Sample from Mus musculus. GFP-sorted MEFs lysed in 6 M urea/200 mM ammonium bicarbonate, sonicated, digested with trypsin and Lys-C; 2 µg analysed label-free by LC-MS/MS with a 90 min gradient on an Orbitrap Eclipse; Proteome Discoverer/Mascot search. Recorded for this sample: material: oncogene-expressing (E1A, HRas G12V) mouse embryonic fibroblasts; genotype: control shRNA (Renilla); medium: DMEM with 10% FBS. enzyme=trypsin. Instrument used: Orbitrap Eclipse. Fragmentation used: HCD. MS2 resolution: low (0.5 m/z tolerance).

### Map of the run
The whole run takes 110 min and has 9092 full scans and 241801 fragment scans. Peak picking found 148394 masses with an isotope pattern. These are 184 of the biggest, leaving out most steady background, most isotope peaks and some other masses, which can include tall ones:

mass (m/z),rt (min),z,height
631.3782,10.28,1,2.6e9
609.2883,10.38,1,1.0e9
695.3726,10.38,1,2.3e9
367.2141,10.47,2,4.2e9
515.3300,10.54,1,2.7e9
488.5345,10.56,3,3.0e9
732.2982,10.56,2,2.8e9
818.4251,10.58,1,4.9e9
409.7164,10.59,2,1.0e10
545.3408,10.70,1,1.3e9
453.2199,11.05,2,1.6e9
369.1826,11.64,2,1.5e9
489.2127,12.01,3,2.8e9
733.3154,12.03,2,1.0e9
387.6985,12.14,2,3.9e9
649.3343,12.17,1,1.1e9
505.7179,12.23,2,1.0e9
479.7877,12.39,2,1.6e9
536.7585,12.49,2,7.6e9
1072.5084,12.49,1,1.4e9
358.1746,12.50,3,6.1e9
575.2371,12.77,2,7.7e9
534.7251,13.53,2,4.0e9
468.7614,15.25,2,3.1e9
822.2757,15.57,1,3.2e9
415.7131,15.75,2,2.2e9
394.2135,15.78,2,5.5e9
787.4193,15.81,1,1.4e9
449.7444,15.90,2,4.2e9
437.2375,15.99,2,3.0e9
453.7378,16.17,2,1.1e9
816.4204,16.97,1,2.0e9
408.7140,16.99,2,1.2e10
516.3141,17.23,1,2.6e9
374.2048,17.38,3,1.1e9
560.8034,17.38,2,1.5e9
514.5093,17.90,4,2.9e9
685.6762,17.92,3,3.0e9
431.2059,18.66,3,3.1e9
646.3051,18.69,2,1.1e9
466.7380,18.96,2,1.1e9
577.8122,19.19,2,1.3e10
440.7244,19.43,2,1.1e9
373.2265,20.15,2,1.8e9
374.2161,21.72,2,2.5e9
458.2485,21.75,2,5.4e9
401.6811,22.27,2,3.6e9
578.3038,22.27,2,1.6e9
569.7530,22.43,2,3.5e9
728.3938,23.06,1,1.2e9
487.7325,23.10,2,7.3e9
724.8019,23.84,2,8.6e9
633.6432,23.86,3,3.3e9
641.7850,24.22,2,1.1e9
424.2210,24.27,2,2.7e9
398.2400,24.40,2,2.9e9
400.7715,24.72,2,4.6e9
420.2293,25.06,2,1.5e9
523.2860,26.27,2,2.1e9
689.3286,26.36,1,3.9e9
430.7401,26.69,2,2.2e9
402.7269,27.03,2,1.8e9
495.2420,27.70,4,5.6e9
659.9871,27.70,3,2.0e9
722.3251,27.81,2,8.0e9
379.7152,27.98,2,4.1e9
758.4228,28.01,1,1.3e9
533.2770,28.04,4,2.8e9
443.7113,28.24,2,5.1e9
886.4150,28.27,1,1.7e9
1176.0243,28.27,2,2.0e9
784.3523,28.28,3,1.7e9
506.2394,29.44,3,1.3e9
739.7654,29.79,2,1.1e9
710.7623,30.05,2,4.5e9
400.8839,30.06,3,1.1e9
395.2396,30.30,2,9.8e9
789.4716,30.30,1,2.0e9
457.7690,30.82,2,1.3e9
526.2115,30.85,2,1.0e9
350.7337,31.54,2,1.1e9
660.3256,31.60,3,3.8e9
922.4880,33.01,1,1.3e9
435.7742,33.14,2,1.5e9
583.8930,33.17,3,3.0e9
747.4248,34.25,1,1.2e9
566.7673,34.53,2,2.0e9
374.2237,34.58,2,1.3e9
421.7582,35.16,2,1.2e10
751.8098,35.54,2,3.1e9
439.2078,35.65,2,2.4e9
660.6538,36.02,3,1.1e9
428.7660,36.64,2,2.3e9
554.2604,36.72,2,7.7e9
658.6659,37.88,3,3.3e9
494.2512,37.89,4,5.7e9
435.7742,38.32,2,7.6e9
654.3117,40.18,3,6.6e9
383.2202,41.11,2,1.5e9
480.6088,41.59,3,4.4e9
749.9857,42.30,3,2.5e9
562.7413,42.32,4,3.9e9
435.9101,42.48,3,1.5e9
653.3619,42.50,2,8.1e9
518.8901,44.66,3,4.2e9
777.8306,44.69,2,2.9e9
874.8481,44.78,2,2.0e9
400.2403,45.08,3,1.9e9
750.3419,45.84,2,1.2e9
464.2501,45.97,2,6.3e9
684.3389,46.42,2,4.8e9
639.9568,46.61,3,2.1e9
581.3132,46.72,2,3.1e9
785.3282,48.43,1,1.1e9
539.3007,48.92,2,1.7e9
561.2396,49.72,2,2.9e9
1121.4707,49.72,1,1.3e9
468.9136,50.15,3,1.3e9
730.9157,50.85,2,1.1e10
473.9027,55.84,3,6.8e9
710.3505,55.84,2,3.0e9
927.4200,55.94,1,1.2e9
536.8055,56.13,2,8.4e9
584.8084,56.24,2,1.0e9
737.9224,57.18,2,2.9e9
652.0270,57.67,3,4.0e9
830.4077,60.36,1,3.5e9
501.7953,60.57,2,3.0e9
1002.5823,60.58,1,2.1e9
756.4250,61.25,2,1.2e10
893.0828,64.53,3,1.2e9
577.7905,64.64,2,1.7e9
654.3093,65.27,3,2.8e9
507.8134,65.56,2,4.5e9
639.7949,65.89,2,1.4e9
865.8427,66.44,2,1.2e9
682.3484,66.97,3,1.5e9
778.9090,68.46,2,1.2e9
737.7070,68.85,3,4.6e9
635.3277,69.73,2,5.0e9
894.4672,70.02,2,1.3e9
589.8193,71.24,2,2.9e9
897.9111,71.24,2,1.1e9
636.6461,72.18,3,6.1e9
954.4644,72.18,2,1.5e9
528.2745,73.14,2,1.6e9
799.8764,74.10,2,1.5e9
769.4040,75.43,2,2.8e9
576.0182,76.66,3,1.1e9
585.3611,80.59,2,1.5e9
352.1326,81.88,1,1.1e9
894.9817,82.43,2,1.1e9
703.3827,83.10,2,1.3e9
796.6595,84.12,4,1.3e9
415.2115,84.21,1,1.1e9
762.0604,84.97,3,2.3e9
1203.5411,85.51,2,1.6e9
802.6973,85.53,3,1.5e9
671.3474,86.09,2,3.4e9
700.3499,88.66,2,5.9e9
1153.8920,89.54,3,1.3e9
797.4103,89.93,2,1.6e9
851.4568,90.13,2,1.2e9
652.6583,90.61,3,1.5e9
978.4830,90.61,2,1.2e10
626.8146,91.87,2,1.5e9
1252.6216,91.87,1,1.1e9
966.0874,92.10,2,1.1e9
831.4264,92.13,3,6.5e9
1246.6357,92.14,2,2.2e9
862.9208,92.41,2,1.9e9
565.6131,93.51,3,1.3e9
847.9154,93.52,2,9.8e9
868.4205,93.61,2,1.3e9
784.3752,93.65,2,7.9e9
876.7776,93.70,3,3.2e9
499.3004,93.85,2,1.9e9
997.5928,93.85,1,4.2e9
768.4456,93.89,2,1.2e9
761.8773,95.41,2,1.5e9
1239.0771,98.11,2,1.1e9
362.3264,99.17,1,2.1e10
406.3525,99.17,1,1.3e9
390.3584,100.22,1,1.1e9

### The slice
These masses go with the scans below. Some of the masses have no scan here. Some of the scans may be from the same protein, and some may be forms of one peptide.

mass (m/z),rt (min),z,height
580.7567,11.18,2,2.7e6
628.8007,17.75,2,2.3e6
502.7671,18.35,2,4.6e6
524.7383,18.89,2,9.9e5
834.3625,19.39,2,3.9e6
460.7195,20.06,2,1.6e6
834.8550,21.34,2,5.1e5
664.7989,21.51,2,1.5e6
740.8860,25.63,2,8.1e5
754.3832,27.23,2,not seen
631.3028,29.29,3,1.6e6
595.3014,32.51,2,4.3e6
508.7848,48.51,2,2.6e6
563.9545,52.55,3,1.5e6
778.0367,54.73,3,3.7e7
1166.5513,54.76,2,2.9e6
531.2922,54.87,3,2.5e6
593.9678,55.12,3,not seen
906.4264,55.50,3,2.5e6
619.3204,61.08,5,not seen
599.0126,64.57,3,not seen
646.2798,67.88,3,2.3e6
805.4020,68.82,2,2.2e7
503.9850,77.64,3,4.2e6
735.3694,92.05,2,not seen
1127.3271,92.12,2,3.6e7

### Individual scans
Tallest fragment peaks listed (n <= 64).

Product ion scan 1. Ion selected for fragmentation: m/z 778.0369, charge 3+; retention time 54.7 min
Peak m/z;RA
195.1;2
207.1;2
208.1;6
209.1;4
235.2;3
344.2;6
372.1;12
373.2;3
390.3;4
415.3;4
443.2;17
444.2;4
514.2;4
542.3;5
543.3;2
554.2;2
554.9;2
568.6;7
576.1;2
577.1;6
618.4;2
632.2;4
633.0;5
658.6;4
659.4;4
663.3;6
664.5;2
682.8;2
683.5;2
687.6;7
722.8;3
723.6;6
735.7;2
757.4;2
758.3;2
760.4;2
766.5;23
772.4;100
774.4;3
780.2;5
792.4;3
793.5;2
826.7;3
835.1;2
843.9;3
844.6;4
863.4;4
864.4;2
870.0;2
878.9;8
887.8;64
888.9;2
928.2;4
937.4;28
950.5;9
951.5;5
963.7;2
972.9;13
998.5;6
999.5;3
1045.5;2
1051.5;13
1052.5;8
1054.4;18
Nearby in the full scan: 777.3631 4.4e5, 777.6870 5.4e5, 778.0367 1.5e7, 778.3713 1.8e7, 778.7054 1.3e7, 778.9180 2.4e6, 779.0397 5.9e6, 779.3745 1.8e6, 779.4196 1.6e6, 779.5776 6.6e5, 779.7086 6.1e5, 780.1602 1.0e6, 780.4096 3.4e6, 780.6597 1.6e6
Fragment assignments: y4 (390.3), y6 (663.3), y7 (792.4), y8 (863.4), y9 (950.5), y10 (1051.5), y14^2 (722.8), y16^2 (843.9), y17^2 (887.8), y18^2 (937.4), y19^2 (972.9), y20^2 (1054.4), y7-H2O (774.4), b2-H2O (208.1), b4-NH3 (443.2), b5-NH3 (542.3), b7-H2O (757.4), b10-H2O (998.5), b3-NH3 or y4-H2O (372.1), parent-H2O^3 (772.4), b4-NH3 isotope (444.2), b5-NH3 isotope (543.3), y6 isotope (664.5), y7 isotope (793.5), y8 isotope (864.4), y9 isotope (951.5), y10 isotope (1052.5)
Rank 1: QPYAVSELAGHQTSAESWGTGR
Match confidence: 99%

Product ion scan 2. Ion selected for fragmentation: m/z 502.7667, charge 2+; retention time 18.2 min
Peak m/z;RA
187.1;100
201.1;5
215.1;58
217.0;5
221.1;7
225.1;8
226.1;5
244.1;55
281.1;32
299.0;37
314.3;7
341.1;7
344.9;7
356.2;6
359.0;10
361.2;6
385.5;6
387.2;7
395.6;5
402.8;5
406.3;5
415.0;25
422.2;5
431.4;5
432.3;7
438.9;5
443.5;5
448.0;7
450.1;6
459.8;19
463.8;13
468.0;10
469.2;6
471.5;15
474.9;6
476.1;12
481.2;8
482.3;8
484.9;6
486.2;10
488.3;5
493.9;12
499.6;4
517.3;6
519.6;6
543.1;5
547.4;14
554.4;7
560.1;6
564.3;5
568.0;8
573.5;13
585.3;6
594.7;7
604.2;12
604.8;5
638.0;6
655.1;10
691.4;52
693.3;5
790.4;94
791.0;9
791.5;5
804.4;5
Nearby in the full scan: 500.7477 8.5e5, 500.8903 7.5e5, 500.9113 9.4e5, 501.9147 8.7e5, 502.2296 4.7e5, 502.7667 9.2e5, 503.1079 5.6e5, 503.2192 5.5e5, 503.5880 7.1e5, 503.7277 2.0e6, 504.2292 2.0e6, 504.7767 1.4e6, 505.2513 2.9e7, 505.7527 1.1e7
Fragment assignments: y2 (244.1), y3 (359.0), y5 (517.3), y6 (604.2), y7 (691.4), y8 (790.4), b2 (215.1), b3 (314.3), b5 (488.3), y3-H2O (341.1), a2 (187.1), parent-H2O^2 (493.9)
Rank 1: TLVSSSADPK
Match confidence: 99%

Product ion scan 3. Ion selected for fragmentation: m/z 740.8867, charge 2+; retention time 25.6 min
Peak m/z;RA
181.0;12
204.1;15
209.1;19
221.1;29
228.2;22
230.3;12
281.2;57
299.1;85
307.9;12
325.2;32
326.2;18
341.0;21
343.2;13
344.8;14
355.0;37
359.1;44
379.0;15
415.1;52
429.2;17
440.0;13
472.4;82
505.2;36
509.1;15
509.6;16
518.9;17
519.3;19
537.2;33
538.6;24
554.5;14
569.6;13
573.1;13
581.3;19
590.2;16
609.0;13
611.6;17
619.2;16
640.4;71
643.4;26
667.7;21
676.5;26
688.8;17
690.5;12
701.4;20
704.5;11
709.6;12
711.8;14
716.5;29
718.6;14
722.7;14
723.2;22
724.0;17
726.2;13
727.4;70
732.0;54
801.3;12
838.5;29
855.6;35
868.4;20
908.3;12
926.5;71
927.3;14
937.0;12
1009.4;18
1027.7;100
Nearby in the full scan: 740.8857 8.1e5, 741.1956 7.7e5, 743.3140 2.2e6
Fragment assignments: y4 (472.4), y6 (640.4), y7 (727.4), y8 (855.6), y9 (926.5), y10 (1027.7), y13^2 (676.5), b3 (326.2), y8-NH3 (838.5), b2-H2O (209.1), b5-H2O (537.2), parent-H2O^2 (732.0)
Rank 1: EPVQTAQSPAPVEK
Match confidence: 99%

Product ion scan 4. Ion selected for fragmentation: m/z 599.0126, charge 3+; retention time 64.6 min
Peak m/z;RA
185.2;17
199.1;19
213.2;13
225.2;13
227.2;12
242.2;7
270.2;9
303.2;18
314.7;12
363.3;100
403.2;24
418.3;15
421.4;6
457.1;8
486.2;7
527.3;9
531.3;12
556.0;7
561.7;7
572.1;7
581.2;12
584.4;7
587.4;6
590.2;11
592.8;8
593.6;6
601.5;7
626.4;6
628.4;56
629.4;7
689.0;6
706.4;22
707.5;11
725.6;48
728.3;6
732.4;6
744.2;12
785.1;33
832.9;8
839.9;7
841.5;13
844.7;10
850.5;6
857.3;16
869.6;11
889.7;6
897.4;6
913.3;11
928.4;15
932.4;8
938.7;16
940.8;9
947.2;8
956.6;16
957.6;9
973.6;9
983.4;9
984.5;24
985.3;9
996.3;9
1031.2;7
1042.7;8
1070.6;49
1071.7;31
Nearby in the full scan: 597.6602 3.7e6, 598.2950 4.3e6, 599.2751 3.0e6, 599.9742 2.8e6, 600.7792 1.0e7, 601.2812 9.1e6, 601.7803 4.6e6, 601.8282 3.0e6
Fragment assignments: y3 (303.2), y4 (418.3), y5 (531.3), y6 (628.4), y6^2 (314.7), y7 (725.6), y7^2 (363.3), y13^2 (728.3), y14^2 (785.1), y15^2 (841.5), b2 (227.2), b6 (706.4), b7 (869.6), b8 (956.6), b9 (1070.6), b10^2 (584.4), y11-H2O^2 (592.8), a2 (199.1), y6 isotope (629.4), b6 isotope (707.5), b8 isotope (957.6), b9 isotope (1071.7)
Rank 1: ILIRPLYSNPPLN(deam)GAR
Match confidence: 90%

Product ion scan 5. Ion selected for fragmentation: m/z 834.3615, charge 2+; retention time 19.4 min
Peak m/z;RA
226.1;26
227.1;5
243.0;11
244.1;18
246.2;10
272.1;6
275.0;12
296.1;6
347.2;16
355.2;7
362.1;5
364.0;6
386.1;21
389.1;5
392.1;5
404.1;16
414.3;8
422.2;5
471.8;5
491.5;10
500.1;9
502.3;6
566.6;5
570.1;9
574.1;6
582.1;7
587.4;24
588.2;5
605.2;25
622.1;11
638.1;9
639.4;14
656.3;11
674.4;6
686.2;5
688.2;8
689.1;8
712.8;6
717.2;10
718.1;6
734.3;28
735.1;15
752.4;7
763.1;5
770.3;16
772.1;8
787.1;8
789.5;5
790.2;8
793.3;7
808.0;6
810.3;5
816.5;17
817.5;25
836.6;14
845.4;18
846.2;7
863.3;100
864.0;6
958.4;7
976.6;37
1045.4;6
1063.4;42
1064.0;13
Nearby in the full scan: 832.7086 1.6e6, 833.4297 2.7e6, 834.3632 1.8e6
Fragment assignments: y2 (246.2), y3 (347.2), y5 (491.5), y7 (734.3), y8 (863.3), y9 (976.6), y13^2 (712.8), b2 (244.1), y7-NH3 (717.2), y8-H2O (845.4), y9-H2O (958.4), b2-H2O (226.1), b4-H2O (500.1), b3-H2O or y4-H2O (386.1), b3 or y4 (404.1), y6-H2O or b5-H2O (587.4), b5 or y6 (605.2), y10 or b9 (1063.4), y7-NH3 isotope (718.1), y8-H2O isotope (846.2)
Rank 1: ENC(cam)NSSIEENSGTVK
Match confidence: 99%

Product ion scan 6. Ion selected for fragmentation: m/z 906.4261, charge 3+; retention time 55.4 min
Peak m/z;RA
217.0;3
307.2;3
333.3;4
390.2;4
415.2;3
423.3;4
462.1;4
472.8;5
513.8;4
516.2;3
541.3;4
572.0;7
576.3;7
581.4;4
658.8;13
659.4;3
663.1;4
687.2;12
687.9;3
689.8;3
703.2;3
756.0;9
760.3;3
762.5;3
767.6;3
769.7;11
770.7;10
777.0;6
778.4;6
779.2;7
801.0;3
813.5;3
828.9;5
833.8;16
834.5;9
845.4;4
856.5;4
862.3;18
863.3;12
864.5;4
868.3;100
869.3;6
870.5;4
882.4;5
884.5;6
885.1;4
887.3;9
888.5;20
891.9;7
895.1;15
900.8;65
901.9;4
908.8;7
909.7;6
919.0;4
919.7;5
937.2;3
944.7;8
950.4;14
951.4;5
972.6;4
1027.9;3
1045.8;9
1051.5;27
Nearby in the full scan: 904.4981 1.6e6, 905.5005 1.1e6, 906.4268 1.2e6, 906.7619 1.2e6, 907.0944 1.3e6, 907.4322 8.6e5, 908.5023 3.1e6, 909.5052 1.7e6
Fragment assignments: y3 (333.3), y4 (390.2), y5 (576.3), y9 (950.4), y10 (1051.5), y12^2 (658.8), y13^2 (687.2), y17^2 (887.3), y19^2 (972.6), y24^3 (868.3), b9^2 (516.2), b14^2 (769.7), b15^2 (833.8), b16^2 (884.5), parent-H2O^3 (900.8), y9 isotope (951.4)
Rank 1: N(deam)NRQPYAVSELAGHQTSAESWGTGR
Match confidence: 45%
Could also be: NN(deam)RQPYAVSELAGHQTSAESWGTGR (35%); NNRQ(deam)PYAVSELAGHQTSAESWGTGR (5%)
The fragments leave the site open.

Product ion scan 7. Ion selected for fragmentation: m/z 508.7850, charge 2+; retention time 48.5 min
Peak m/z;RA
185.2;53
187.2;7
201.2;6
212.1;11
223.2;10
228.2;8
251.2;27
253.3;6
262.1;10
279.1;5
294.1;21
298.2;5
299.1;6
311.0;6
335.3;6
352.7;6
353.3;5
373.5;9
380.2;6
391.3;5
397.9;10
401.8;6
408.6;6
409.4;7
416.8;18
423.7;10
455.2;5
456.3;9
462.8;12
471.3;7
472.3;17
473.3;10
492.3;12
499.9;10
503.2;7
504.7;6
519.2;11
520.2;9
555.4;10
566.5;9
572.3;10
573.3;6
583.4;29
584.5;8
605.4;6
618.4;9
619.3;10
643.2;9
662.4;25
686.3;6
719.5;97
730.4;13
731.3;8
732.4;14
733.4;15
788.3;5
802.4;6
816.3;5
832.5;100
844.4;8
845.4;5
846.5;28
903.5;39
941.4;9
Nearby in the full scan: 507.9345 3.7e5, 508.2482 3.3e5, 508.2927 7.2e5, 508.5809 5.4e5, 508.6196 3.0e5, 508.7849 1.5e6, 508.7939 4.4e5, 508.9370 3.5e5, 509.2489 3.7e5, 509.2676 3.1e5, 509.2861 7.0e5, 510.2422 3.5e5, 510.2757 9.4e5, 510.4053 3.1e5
Fragment assignments: y2 (262.1), y3 (391.3), y4 (492.3), y5 (605.4), y6 (662.4), y7 (719.5), y8 (832.5), y8^2 (416.8), y9 (903.5), b2 (185.2), b3 (298.2), parent-H2O^2 (499.9)
Rank 1: LALGGLTEDK
Match confidence: 99%

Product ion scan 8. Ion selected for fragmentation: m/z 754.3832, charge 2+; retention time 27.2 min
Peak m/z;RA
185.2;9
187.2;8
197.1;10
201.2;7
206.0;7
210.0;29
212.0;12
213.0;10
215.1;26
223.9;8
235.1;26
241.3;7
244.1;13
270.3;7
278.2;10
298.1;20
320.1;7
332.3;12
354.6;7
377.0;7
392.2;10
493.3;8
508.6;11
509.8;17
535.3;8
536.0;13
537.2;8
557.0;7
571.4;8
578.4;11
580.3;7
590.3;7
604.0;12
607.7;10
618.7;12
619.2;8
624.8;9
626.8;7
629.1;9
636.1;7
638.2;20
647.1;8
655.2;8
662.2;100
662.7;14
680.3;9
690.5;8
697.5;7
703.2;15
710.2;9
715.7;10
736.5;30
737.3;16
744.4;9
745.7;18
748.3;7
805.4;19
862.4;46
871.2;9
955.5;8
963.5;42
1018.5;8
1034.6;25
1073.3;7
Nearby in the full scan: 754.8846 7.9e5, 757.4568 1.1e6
Fragment assignments: y4 (392.2), y7 (748.3), y8 (805.4), y9 (862.4), y10 (963.5), y11 (1034.6), b2 (215.1), b8 (703.2), b2-H2O (197.1), b3-H2O (298.1), a2 (187.2)
Rank 1: ITTTGATGGLNESTGK
Match confidence: 99%

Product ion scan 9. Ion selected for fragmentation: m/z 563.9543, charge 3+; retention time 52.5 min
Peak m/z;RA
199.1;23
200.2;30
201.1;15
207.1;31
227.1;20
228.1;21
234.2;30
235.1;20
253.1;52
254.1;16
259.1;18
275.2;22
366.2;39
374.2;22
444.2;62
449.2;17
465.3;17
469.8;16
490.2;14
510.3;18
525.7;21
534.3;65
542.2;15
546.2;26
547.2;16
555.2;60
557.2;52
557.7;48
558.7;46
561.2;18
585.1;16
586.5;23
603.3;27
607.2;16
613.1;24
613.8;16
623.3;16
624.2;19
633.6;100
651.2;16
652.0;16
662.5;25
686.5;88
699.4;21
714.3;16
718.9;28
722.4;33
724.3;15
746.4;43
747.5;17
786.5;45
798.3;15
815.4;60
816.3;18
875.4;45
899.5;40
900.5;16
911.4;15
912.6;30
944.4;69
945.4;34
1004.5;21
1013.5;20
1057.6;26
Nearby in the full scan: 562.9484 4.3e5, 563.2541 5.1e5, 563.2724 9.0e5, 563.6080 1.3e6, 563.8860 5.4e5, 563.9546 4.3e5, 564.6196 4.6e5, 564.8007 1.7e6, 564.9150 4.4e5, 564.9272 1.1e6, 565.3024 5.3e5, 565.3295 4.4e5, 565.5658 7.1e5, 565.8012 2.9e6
Fragment assignments: y2 (275.2), y3 (374.2), y4 (534.3), y6 (746.4), y7 (875.4), y8 (1004.5), b4 (444.2), b5 (557.2), b6 (686.5), b7 (815.4), b8 (944.4), b9 (1057.6), b12-H2O^2 (699.4), y6 isotope (747.5), b7 isotope (816.3), b8 isotope (945.4)
Rank 1: RTADLEEELVC(cam)VQK
Match confidence: 99%

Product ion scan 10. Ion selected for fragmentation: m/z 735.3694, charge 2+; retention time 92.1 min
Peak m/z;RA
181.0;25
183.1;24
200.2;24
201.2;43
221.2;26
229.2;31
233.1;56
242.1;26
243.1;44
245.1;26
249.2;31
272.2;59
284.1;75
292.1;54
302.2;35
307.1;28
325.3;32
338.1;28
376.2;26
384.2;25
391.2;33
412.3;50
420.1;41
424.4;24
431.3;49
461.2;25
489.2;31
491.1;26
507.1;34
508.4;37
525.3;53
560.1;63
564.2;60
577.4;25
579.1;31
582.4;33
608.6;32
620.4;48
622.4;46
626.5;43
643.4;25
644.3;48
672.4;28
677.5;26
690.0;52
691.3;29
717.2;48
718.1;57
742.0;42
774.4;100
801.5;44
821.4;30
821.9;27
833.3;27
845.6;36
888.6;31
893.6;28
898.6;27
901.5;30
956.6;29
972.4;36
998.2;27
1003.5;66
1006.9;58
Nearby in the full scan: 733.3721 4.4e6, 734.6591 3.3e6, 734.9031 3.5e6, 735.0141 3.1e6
Fragment assignments: y2 (307.1), y3 (420.1), y4 (507.1), y5 (564.2), y6 (677.5), y7 (774.4), y8 (888.6), y9 (1003.5), b3 (338.1), b5 (582.4)
Rank 1: (pyro)-QIIEDNPLGSLC(cam)K
Match confidence: 90%

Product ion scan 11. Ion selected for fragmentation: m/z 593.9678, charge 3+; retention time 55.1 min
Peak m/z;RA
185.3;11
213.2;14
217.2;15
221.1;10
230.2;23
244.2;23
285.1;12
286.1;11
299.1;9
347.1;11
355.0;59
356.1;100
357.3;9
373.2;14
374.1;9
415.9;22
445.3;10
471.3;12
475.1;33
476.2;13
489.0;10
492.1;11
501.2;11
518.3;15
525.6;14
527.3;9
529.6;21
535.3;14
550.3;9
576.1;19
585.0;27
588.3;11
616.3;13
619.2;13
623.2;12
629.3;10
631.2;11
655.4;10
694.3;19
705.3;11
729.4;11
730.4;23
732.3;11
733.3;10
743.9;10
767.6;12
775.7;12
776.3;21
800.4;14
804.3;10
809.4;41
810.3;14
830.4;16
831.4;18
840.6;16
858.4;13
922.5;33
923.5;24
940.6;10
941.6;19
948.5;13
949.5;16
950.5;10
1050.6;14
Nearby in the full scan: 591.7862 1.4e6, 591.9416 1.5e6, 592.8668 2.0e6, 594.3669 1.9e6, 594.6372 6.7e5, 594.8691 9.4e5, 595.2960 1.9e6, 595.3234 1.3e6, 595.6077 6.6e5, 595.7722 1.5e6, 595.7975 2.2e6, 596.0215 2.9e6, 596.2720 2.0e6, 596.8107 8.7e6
Fragment assignments: y3 (347.1), y4 (476.2), y5 (623.2), y6 (694.3), y7 (809.4), y8 (922.5), y9 (1050.6), b2 (230.2), b6 (730.4), b7 (858.4), b2-NH3 (213.2), parent-H2O^3 (588.3), y7 isotope (810.3), y8 isotope (923.5)
Rank 1: TKPFQQQLDAFEAEK
Match confidence: 99%

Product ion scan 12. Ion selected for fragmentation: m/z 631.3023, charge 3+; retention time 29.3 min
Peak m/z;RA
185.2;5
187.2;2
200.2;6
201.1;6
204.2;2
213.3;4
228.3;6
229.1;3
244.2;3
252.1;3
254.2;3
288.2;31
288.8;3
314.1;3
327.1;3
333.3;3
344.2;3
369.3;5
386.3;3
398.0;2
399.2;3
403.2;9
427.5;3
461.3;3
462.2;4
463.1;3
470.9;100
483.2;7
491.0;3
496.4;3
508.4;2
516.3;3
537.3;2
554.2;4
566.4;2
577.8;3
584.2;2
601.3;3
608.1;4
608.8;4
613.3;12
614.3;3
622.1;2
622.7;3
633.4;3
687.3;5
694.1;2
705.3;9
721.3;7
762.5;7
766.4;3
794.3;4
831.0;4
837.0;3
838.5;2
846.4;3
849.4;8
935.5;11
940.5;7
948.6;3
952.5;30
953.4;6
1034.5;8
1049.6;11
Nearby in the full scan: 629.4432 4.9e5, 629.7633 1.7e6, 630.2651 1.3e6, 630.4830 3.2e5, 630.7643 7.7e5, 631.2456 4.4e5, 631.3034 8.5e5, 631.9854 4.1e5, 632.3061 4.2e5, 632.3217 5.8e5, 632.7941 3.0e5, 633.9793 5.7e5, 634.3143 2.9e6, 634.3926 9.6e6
Fragment assignments: y2 (333.3), y3 (461.3), y5 (687.3), y7 (940.5), y12^2 (705.3), y13^2 (762.5), y14^2 (831.0), b3 (369.3), b4 (483.2), b9 (952.5), b10 (1049.6), b7-NH3 (721.3), b9-NH3 (935.5), a2 (204.2), y12^3 or y7^2 (470.9), b9 isotope (953.4)
Rank 1: C(cam)AHNPTGVDPRPEQWK
Match confidence: 99%

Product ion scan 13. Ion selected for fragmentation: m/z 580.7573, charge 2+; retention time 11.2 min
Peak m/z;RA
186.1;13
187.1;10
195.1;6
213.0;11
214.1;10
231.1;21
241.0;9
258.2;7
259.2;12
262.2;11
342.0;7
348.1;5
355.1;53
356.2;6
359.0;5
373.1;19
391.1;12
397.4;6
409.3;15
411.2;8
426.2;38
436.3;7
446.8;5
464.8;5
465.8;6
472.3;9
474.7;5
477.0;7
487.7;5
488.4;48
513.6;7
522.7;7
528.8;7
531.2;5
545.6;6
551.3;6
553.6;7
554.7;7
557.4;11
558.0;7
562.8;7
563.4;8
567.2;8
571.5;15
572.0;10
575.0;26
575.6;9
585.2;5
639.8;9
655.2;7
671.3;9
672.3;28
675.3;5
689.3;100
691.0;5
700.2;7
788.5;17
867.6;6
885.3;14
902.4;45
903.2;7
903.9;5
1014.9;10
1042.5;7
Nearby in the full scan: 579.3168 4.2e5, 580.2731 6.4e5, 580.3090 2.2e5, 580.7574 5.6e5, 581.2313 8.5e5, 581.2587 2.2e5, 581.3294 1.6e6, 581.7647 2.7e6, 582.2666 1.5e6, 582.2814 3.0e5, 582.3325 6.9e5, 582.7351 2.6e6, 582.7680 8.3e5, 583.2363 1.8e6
Fragment assignments: y2 (262.2), y3 (391.1), y4 (488.4), y6 (689.3), y7 (788.5), y8 (902.4), b2 (259.2), b3 (373.1), b4 (472.3), y5-H2O (557.4), y6-H2O (671.3), y6-NH3 (672.3), y8-NH3 (885.3), b2-H2O (241.0), b3-H2O (355.1), b6-H2O (655.2), a2 (231.1), parent-H2O^2 (572.0), y8 isotope (903.2)
Rank 1: EENVNSPEDK
Match confidence: 99%

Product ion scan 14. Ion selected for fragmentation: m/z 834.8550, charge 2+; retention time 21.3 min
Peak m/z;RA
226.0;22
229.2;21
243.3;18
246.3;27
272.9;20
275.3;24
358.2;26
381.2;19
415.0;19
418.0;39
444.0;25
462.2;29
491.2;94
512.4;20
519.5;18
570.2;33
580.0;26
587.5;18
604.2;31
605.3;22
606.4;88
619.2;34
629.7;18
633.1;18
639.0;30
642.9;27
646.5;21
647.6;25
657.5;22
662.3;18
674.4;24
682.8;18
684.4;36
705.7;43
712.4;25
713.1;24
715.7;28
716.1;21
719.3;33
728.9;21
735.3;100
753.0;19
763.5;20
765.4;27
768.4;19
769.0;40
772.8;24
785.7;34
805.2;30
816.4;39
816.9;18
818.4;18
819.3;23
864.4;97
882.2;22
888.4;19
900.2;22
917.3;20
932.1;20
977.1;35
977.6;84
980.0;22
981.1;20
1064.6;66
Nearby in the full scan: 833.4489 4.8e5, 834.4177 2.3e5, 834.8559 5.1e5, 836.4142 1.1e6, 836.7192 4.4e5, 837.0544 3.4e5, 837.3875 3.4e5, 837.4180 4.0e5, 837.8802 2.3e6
Fragment assignments: y2 (246.3), y5 (491.2), y6 (606.4), y7 (735.3), y8 (864.4), y9 (977.6), y10 (1064.6), b7 (805.2), y2-NH3 (229.2), b2-H2O (226.0), b8-NH3 (917.3)
Rank 1: ENC(cam)NSSIEEN(deam)SGTVK
Match confidence: 98%

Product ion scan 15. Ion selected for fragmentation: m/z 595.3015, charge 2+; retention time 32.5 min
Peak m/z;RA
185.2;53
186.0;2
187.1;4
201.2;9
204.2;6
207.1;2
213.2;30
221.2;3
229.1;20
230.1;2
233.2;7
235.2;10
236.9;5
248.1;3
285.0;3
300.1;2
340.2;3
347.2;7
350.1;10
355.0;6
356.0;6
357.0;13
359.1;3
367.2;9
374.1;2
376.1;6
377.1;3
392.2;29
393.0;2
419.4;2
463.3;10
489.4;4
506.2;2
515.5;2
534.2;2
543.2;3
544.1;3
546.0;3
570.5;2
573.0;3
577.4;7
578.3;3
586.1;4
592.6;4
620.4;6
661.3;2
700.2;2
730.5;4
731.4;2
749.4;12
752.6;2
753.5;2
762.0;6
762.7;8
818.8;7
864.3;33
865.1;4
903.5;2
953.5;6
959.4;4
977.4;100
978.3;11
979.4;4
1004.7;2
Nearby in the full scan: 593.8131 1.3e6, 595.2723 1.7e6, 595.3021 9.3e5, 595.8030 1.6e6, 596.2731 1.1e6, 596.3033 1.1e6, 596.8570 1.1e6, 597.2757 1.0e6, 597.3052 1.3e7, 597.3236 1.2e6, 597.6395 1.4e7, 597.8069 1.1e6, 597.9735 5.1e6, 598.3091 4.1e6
Fragment assignments: y2 (248.1), y4 (506.2), y5 (620.4), y6 (749.4), y7 (864.3), y8 (977.4), b2 (213.2), b5 (570.5), y8-H2O (959.4), a2 (185.2), y8 isotope (978.3)
Rank 1: LVLDENEETK
Match confidence: 99%

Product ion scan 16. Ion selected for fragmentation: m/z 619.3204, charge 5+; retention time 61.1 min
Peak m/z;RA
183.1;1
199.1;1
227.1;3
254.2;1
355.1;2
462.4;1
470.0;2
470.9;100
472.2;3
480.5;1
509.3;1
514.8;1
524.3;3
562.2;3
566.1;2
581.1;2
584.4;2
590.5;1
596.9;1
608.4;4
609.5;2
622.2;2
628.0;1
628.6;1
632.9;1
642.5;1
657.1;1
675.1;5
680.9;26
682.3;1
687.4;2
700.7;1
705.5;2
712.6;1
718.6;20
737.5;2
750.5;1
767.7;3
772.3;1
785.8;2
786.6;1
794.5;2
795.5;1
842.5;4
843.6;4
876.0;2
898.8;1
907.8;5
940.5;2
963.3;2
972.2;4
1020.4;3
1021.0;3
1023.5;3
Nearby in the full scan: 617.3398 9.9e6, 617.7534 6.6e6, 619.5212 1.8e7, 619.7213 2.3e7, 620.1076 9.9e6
Relative to scan 12, the neutral mass is about 1200.68 Da heavier. The peaks in common include that scan's y5, y7 and y12^2.
Fragment assignments: y5 (687.4), y7 (940.5), y7^2 (470.9), y12^2 (705.5), b7 (767.7), b14^2 (785.8), b15^2 (842.5), b20^3 (718.6)
Rank 1: IPEQSVLLLHAC(cam)AHNPTGVDPRPEQWK
Match confidence: 99%

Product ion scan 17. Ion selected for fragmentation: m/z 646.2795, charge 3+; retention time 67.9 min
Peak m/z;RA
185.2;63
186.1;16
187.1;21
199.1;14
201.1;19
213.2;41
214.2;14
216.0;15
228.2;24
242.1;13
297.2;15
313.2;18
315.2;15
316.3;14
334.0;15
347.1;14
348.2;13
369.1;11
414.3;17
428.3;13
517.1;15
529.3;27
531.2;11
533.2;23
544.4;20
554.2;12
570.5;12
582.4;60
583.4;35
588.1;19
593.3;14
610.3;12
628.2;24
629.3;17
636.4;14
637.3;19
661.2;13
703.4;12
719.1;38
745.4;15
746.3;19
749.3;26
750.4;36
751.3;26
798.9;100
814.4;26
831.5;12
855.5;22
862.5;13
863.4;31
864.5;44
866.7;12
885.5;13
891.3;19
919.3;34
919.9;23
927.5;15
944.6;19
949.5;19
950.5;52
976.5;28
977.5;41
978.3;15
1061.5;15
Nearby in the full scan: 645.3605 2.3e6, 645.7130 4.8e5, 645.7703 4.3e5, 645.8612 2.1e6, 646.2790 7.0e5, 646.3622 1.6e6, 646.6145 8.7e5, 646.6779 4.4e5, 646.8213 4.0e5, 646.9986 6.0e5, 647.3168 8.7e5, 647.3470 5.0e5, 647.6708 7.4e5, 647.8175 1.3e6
Fragment assignments: y3 (369.1), y3^2 (185.2), y4 (529.3), y5 (628.2), y6 (814.4), y7 (885.5), y10^2 (661.2), y11^2 (719.1), y12^2 (798.9), y13^2 (855.5), y15^2 (919.3), b3 (228.2), y5-H2O (610.3), b7-H2O (745.4)
Rank 1: VGAIC(cam)DFC(cam)EAWVC(cam)HGR
Match confidence: 99%

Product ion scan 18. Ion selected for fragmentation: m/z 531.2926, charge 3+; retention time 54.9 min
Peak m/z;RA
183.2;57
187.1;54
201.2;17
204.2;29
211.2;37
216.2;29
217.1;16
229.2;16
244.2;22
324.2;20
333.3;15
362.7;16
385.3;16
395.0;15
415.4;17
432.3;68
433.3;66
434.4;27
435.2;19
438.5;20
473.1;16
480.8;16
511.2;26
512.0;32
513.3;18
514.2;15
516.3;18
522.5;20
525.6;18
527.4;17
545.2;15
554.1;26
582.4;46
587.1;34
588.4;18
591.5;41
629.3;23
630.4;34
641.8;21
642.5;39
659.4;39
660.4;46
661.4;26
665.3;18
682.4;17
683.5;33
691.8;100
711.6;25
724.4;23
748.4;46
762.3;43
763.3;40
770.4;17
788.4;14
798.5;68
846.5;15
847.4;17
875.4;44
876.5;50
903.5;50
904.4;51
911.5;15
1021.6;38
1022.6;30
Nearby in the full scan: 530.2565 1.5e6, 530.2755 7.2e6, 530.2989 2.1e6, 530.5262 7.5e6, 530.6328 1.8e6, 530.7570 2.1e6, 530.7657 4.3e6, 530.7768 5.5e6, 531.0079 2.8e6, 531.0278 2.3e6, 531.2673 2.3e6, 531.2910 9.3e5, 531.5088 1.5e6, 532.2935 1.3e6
Fragment assignments: y4 (516.3), y5 (587.1), y6 (724.4), y9 (1021.6), y9^2 (511.2), y10^2 (591.5), y11^2 (641.8), y12^2 (691.8), y13^2 (748.4), b2 (211.2), b11^2 (588.4), a2 (183.2), parent-H2O^3 (525.6), y9 isotope (1022.6)
Rank 1: PLVTC(cam)PSLHAVIER
Match confidence: 99%

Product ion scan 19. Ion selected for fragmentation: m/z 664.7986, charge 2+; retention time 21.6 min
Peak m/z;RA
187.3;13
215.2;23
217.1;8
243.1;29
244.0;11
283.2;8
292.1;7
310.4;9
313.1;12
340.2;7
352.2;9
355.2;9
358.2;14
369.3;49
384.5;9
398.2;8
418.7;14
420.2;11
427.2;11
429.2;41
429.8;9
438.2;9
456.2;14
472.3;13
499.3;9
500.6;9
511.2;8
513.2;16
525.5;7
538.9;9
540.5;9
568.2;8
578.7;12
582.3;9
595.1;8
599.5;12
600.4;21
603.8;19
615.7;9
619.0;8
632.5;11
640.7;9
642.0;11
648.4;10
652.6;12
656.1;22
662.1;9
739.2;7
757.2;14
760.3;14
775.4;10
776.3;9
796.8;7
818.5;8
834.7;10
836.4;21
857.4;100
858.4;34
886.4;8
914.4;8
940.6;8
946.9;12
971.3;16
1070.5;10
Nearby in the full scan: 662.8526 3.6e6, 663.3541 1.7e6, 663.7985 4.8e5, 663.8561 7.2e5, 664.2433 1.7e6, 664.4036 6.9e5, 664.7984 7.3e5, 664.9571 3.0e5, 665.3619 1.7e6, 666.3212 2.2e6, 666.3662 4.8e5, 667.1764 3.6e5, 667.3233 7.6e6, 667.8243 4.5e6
Fragment assignments: y3 (369.3), y4 (456.2), y5 (513.2), y6 (600.4), y7 (760.3), y8 (857.4), y8^2 (429.2), y9 (971.3), b2 (243.1), b3 (358.2), b4 (472.3), y3-NH3 (352.2), y4-H2O (438.2), y6-H2O (582.3), b3-H2O (340.2), a2 (215.2), y8 isotope (858.4)
Rank 1: LEDNPC(cam)SGSPPR
Match confidence: 99%

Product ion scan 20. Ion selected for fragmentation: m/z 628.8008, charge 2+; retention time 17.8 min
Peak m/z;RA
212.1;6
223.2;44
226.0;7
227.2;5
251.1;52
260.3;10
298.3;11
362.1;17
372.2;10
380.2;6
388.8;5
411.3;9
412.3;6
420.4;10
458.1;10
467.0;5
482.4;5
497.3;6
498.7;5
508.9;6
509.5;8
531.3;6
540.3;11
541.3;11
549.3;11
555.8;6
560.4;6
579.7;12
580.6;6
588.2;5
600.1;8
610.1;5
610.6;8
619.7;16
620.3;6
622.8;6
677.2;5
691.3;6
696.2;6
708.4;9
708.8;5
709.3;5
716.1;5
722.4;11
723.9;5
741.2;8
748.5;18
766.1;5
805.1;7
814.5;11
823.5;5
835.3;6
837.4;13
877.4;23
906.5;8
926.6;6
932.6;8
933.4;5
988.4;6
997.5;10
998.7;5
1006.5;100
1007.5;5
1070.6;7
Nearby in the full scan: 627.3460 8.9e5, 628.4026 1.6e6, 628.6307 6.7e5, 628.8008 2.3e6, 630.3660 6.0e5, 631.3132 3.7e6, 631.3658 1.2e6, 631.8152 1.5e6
Fragment assignments: y2 (260.3), y3 (420.4), y4 (549.3), y6 (748.5), y7 (877.4), y8 (1006.5), y9^2 (560.4), b2 (251.1), b3 (380.2), b4 (509.5), b6 (708.4), b7 (837.4), b8 (997.5), y4-H2O (531.3), b3-H2O (362.1), b6-NH3 (691.3), a2 (223.2), parent-H2O^2 (619.7), y8 isotope (1007.5)
Rank 1: HLEEAQEC(cam)LK
Match confidence: 99%

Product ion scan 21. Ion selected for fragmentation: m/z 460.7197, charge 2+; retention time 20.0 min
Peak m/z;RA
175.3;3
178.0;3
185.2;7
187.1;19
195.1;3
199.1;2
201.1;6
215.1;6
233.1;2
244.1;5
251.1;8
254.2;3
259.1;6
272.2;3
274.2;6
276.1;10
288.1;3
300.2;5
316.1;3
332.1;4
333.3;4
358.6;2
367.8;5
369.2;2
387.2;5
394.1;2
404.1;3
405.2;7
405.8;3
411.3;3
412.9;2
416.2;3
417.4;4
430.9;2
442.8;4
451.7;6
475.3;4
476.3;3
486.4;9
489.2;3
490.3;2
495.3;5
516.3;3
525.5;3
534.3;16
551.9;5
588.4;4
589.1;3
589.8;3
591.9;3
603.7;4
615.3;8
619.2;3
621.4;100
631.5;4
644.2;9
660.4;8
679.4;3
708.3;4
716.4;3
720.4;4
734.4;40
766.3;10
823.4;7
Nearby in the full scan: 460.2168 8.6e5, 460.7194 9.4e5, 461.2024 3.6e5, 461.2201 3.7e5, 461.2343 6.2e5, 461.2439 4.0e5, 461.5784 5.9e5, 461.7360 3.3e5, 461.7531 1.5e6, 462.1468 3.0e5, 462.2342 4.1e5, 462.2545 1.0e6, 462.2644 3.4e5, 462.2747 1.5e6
Fragment assignments: y2 (276.1), y3 (405.2), y4 (534.3), y5 (621.4), y6 (734.4), b2 (187.1), b3 (300.2), y6-H2O (716.4), b4-H2O (369.2), a3 (272.2)
Rank 1: DALSEETR
Match confidence: 99%

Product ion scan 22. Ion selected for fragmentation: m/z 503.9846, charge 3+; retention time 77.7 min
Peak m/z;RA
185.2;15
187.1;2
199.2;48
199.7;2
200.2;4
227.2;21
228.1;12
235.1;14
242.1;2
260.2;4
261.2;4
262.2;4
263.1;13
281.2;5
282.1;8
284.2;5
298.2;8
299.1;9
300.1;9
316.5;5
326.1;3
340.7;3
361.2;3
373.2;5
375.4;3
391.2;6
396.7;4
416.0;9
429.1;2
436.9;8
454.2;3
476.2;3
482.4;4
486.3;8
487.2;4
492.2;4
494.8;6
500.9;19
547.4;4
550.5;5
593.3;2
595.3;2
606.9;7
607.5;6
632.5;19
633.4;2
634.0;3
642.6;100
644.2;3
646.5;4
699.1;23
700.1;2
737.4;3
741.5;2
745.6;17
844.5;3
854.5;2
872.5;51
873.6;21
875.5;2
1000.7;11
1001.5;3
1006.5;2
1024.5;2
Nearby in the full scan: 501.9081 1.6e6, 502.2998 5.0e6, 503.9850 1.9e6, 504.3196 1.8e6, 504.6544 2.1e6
Fragment assignments: y2 (260.2), y3 (361.2), y4 (547.4), y5 (646.5), y7 (872.5), y7^2 (436.9), y8 (1000.7), y8^2 (500.9), y9^2 (550.5), y10^2 (606.9), y11^2 (642.6), y12^2 (699.1), b2 (227.2), b3 (298.2), a2 (199.2), y7 isotope (873.6), y8 isotope (1001.5)
Rank 1: LLALVKPEVWTLK
Match confidence: 99%

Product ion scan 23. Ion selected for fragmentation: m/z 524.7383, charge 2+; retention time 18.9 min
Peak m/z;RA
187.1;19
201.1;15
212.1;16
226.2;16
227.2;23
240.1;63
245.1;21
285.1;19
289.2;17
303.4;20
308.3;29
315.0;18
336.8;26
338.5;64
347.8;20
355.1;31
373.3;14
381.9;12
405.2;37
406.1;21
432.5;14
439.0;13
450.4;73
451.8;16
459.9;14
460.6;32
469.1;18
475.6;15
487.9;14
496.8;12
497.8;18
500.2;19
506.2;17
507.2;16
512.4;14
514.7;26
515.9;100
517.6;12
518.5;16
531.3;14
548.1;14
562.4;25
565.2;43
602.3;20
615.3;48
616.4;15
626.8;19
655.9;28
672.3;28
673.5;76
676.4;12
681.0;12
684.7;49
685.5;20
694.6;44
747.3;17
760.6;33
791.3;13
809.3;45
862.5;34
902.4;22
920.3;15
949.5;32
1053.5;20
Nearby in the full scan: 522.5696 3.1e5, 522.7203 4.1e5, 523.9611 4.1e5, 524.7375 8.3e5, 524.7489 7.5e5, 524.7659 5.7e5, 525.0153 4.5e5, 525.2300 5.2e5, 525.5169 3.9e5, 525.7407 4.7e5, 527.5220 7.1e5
Fragment assignments: y3 (450.4), y4 (565.2), y5^2 (347.8), y6 (809.3), y6^2 (405.2), b2 (240.1), b3 (355.1), b7 (902.4), y2-H2O (285.1), a2 (212.1), parent-H2O^2 (515.9)
Rank 1: (pyro)-QQDEDFRK
Match confidence: 99%

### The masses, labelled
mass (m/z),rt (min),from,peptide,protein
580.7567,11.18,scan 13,EENVNSPEDK,Atrx
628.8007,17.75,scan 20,HLEEAQEC(cam)LK,Zw10
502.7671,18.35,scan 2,TLVSSSADPK,Ganab
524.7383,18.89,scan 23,(pyro)-QQDEDFRK,Hmmr
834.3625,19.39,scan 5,ENC(cam)NSSIEENSGTVK,Nes
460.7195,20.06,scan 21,DALSEETR,Golgb1
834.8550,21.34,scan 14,ENC(cam)NSSIEEN(deam)SGTVK,Nes
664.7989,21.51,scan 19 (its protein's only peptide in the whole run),LEDNPC(cam)SGSPPR,Ctdspl2 (rests on one peptide)
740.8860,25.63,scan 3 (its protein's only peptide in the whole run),EPVQTAQSPAPVEK,Scaf8 (rests on one peptide)
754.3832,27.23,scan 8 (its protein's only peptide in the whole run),ITTTGATGGLNESTGK,Pdpn (rests on one peptide)
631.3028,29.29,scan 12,C(cam)AHNPTGVDPRPEQWK,Got2
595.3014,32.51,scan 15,LVLDENEETK,Atrx
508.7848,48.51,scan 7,LALGGLTEDK,Golgb1
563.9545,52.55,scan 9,RTADLEEELVC(cam)VQK,Golgb1
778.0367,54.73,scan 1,QPYAVSELAGHQTSAESWGTGR,Rpl4
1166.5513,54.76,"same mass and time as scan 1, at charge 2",QPYAVSELAGHQTSAESWGTGR,Rpl4
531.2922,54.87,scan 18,PLVTC(cam)PSLHAVIER,Zw10
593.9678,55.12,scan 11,TKPFQQQLDAFEAEK,Hmmr
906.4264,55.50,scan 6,N(deam)NRQPYAVSELAGHQTSAESWGTGR (site uncertain),Rpl4
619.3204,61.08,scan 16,IPEQSVLLLHAC(cam)AHNPTGVDPRPEQWK,Got2
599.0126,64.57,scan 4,ILIRPLYSNPPLN(deam)GAR,Got2
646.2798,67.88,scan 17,VGAIC(cam)DFC(cam)EAWVC(cam)HGR,Znf330
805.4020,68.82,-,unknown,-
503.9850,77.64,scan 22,LLALVKPEVWTLK,Psme2
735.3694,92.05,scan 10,(pyro)-QIIEDNPLGSLC(cam)K,Plcg2
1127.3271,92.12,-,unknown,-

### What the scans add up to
- Scans 1 and 6: 2 peptides of Large ribosomal subunit protein uL4 (Rpl4, Q9D8E6). These scans cover residues 47-71 of its 419 residues.
- Scans 4, 12 and 16: 3 peptides of Aspartate aminotransferase, mitochondrial (Got2, P05202). These scans cover residues 201-227 and 310-325 of its 430 residues.
- Scans 7, 9 and 21: 3 peptides of Golgb1 protein (Golgb1, B2RWW2). These scans cover residues 1563-1572, 1738-1745 and 2635-2648 of its 3238 residues.
- Scans 11 and 23: 2 peptides of Hyaluronan mediated motility receptor (Hmmr, Q00547). These scans cover residues 630-637 and 674-688 of its 794 residues.
- Scans 13 and 15: 2 peptides of Transcriptional regulator ATRX (Atrx, Q61687). These scans cover residues 907-916 and 1522-1531 of its 2476 residues.
- Scans 18 and 20: 2 peptides of Centromere/kinetochore protein zw10 homolog (Zw10, O54692). These scans cover residues 137-146 and 255-268 of its 779 residues.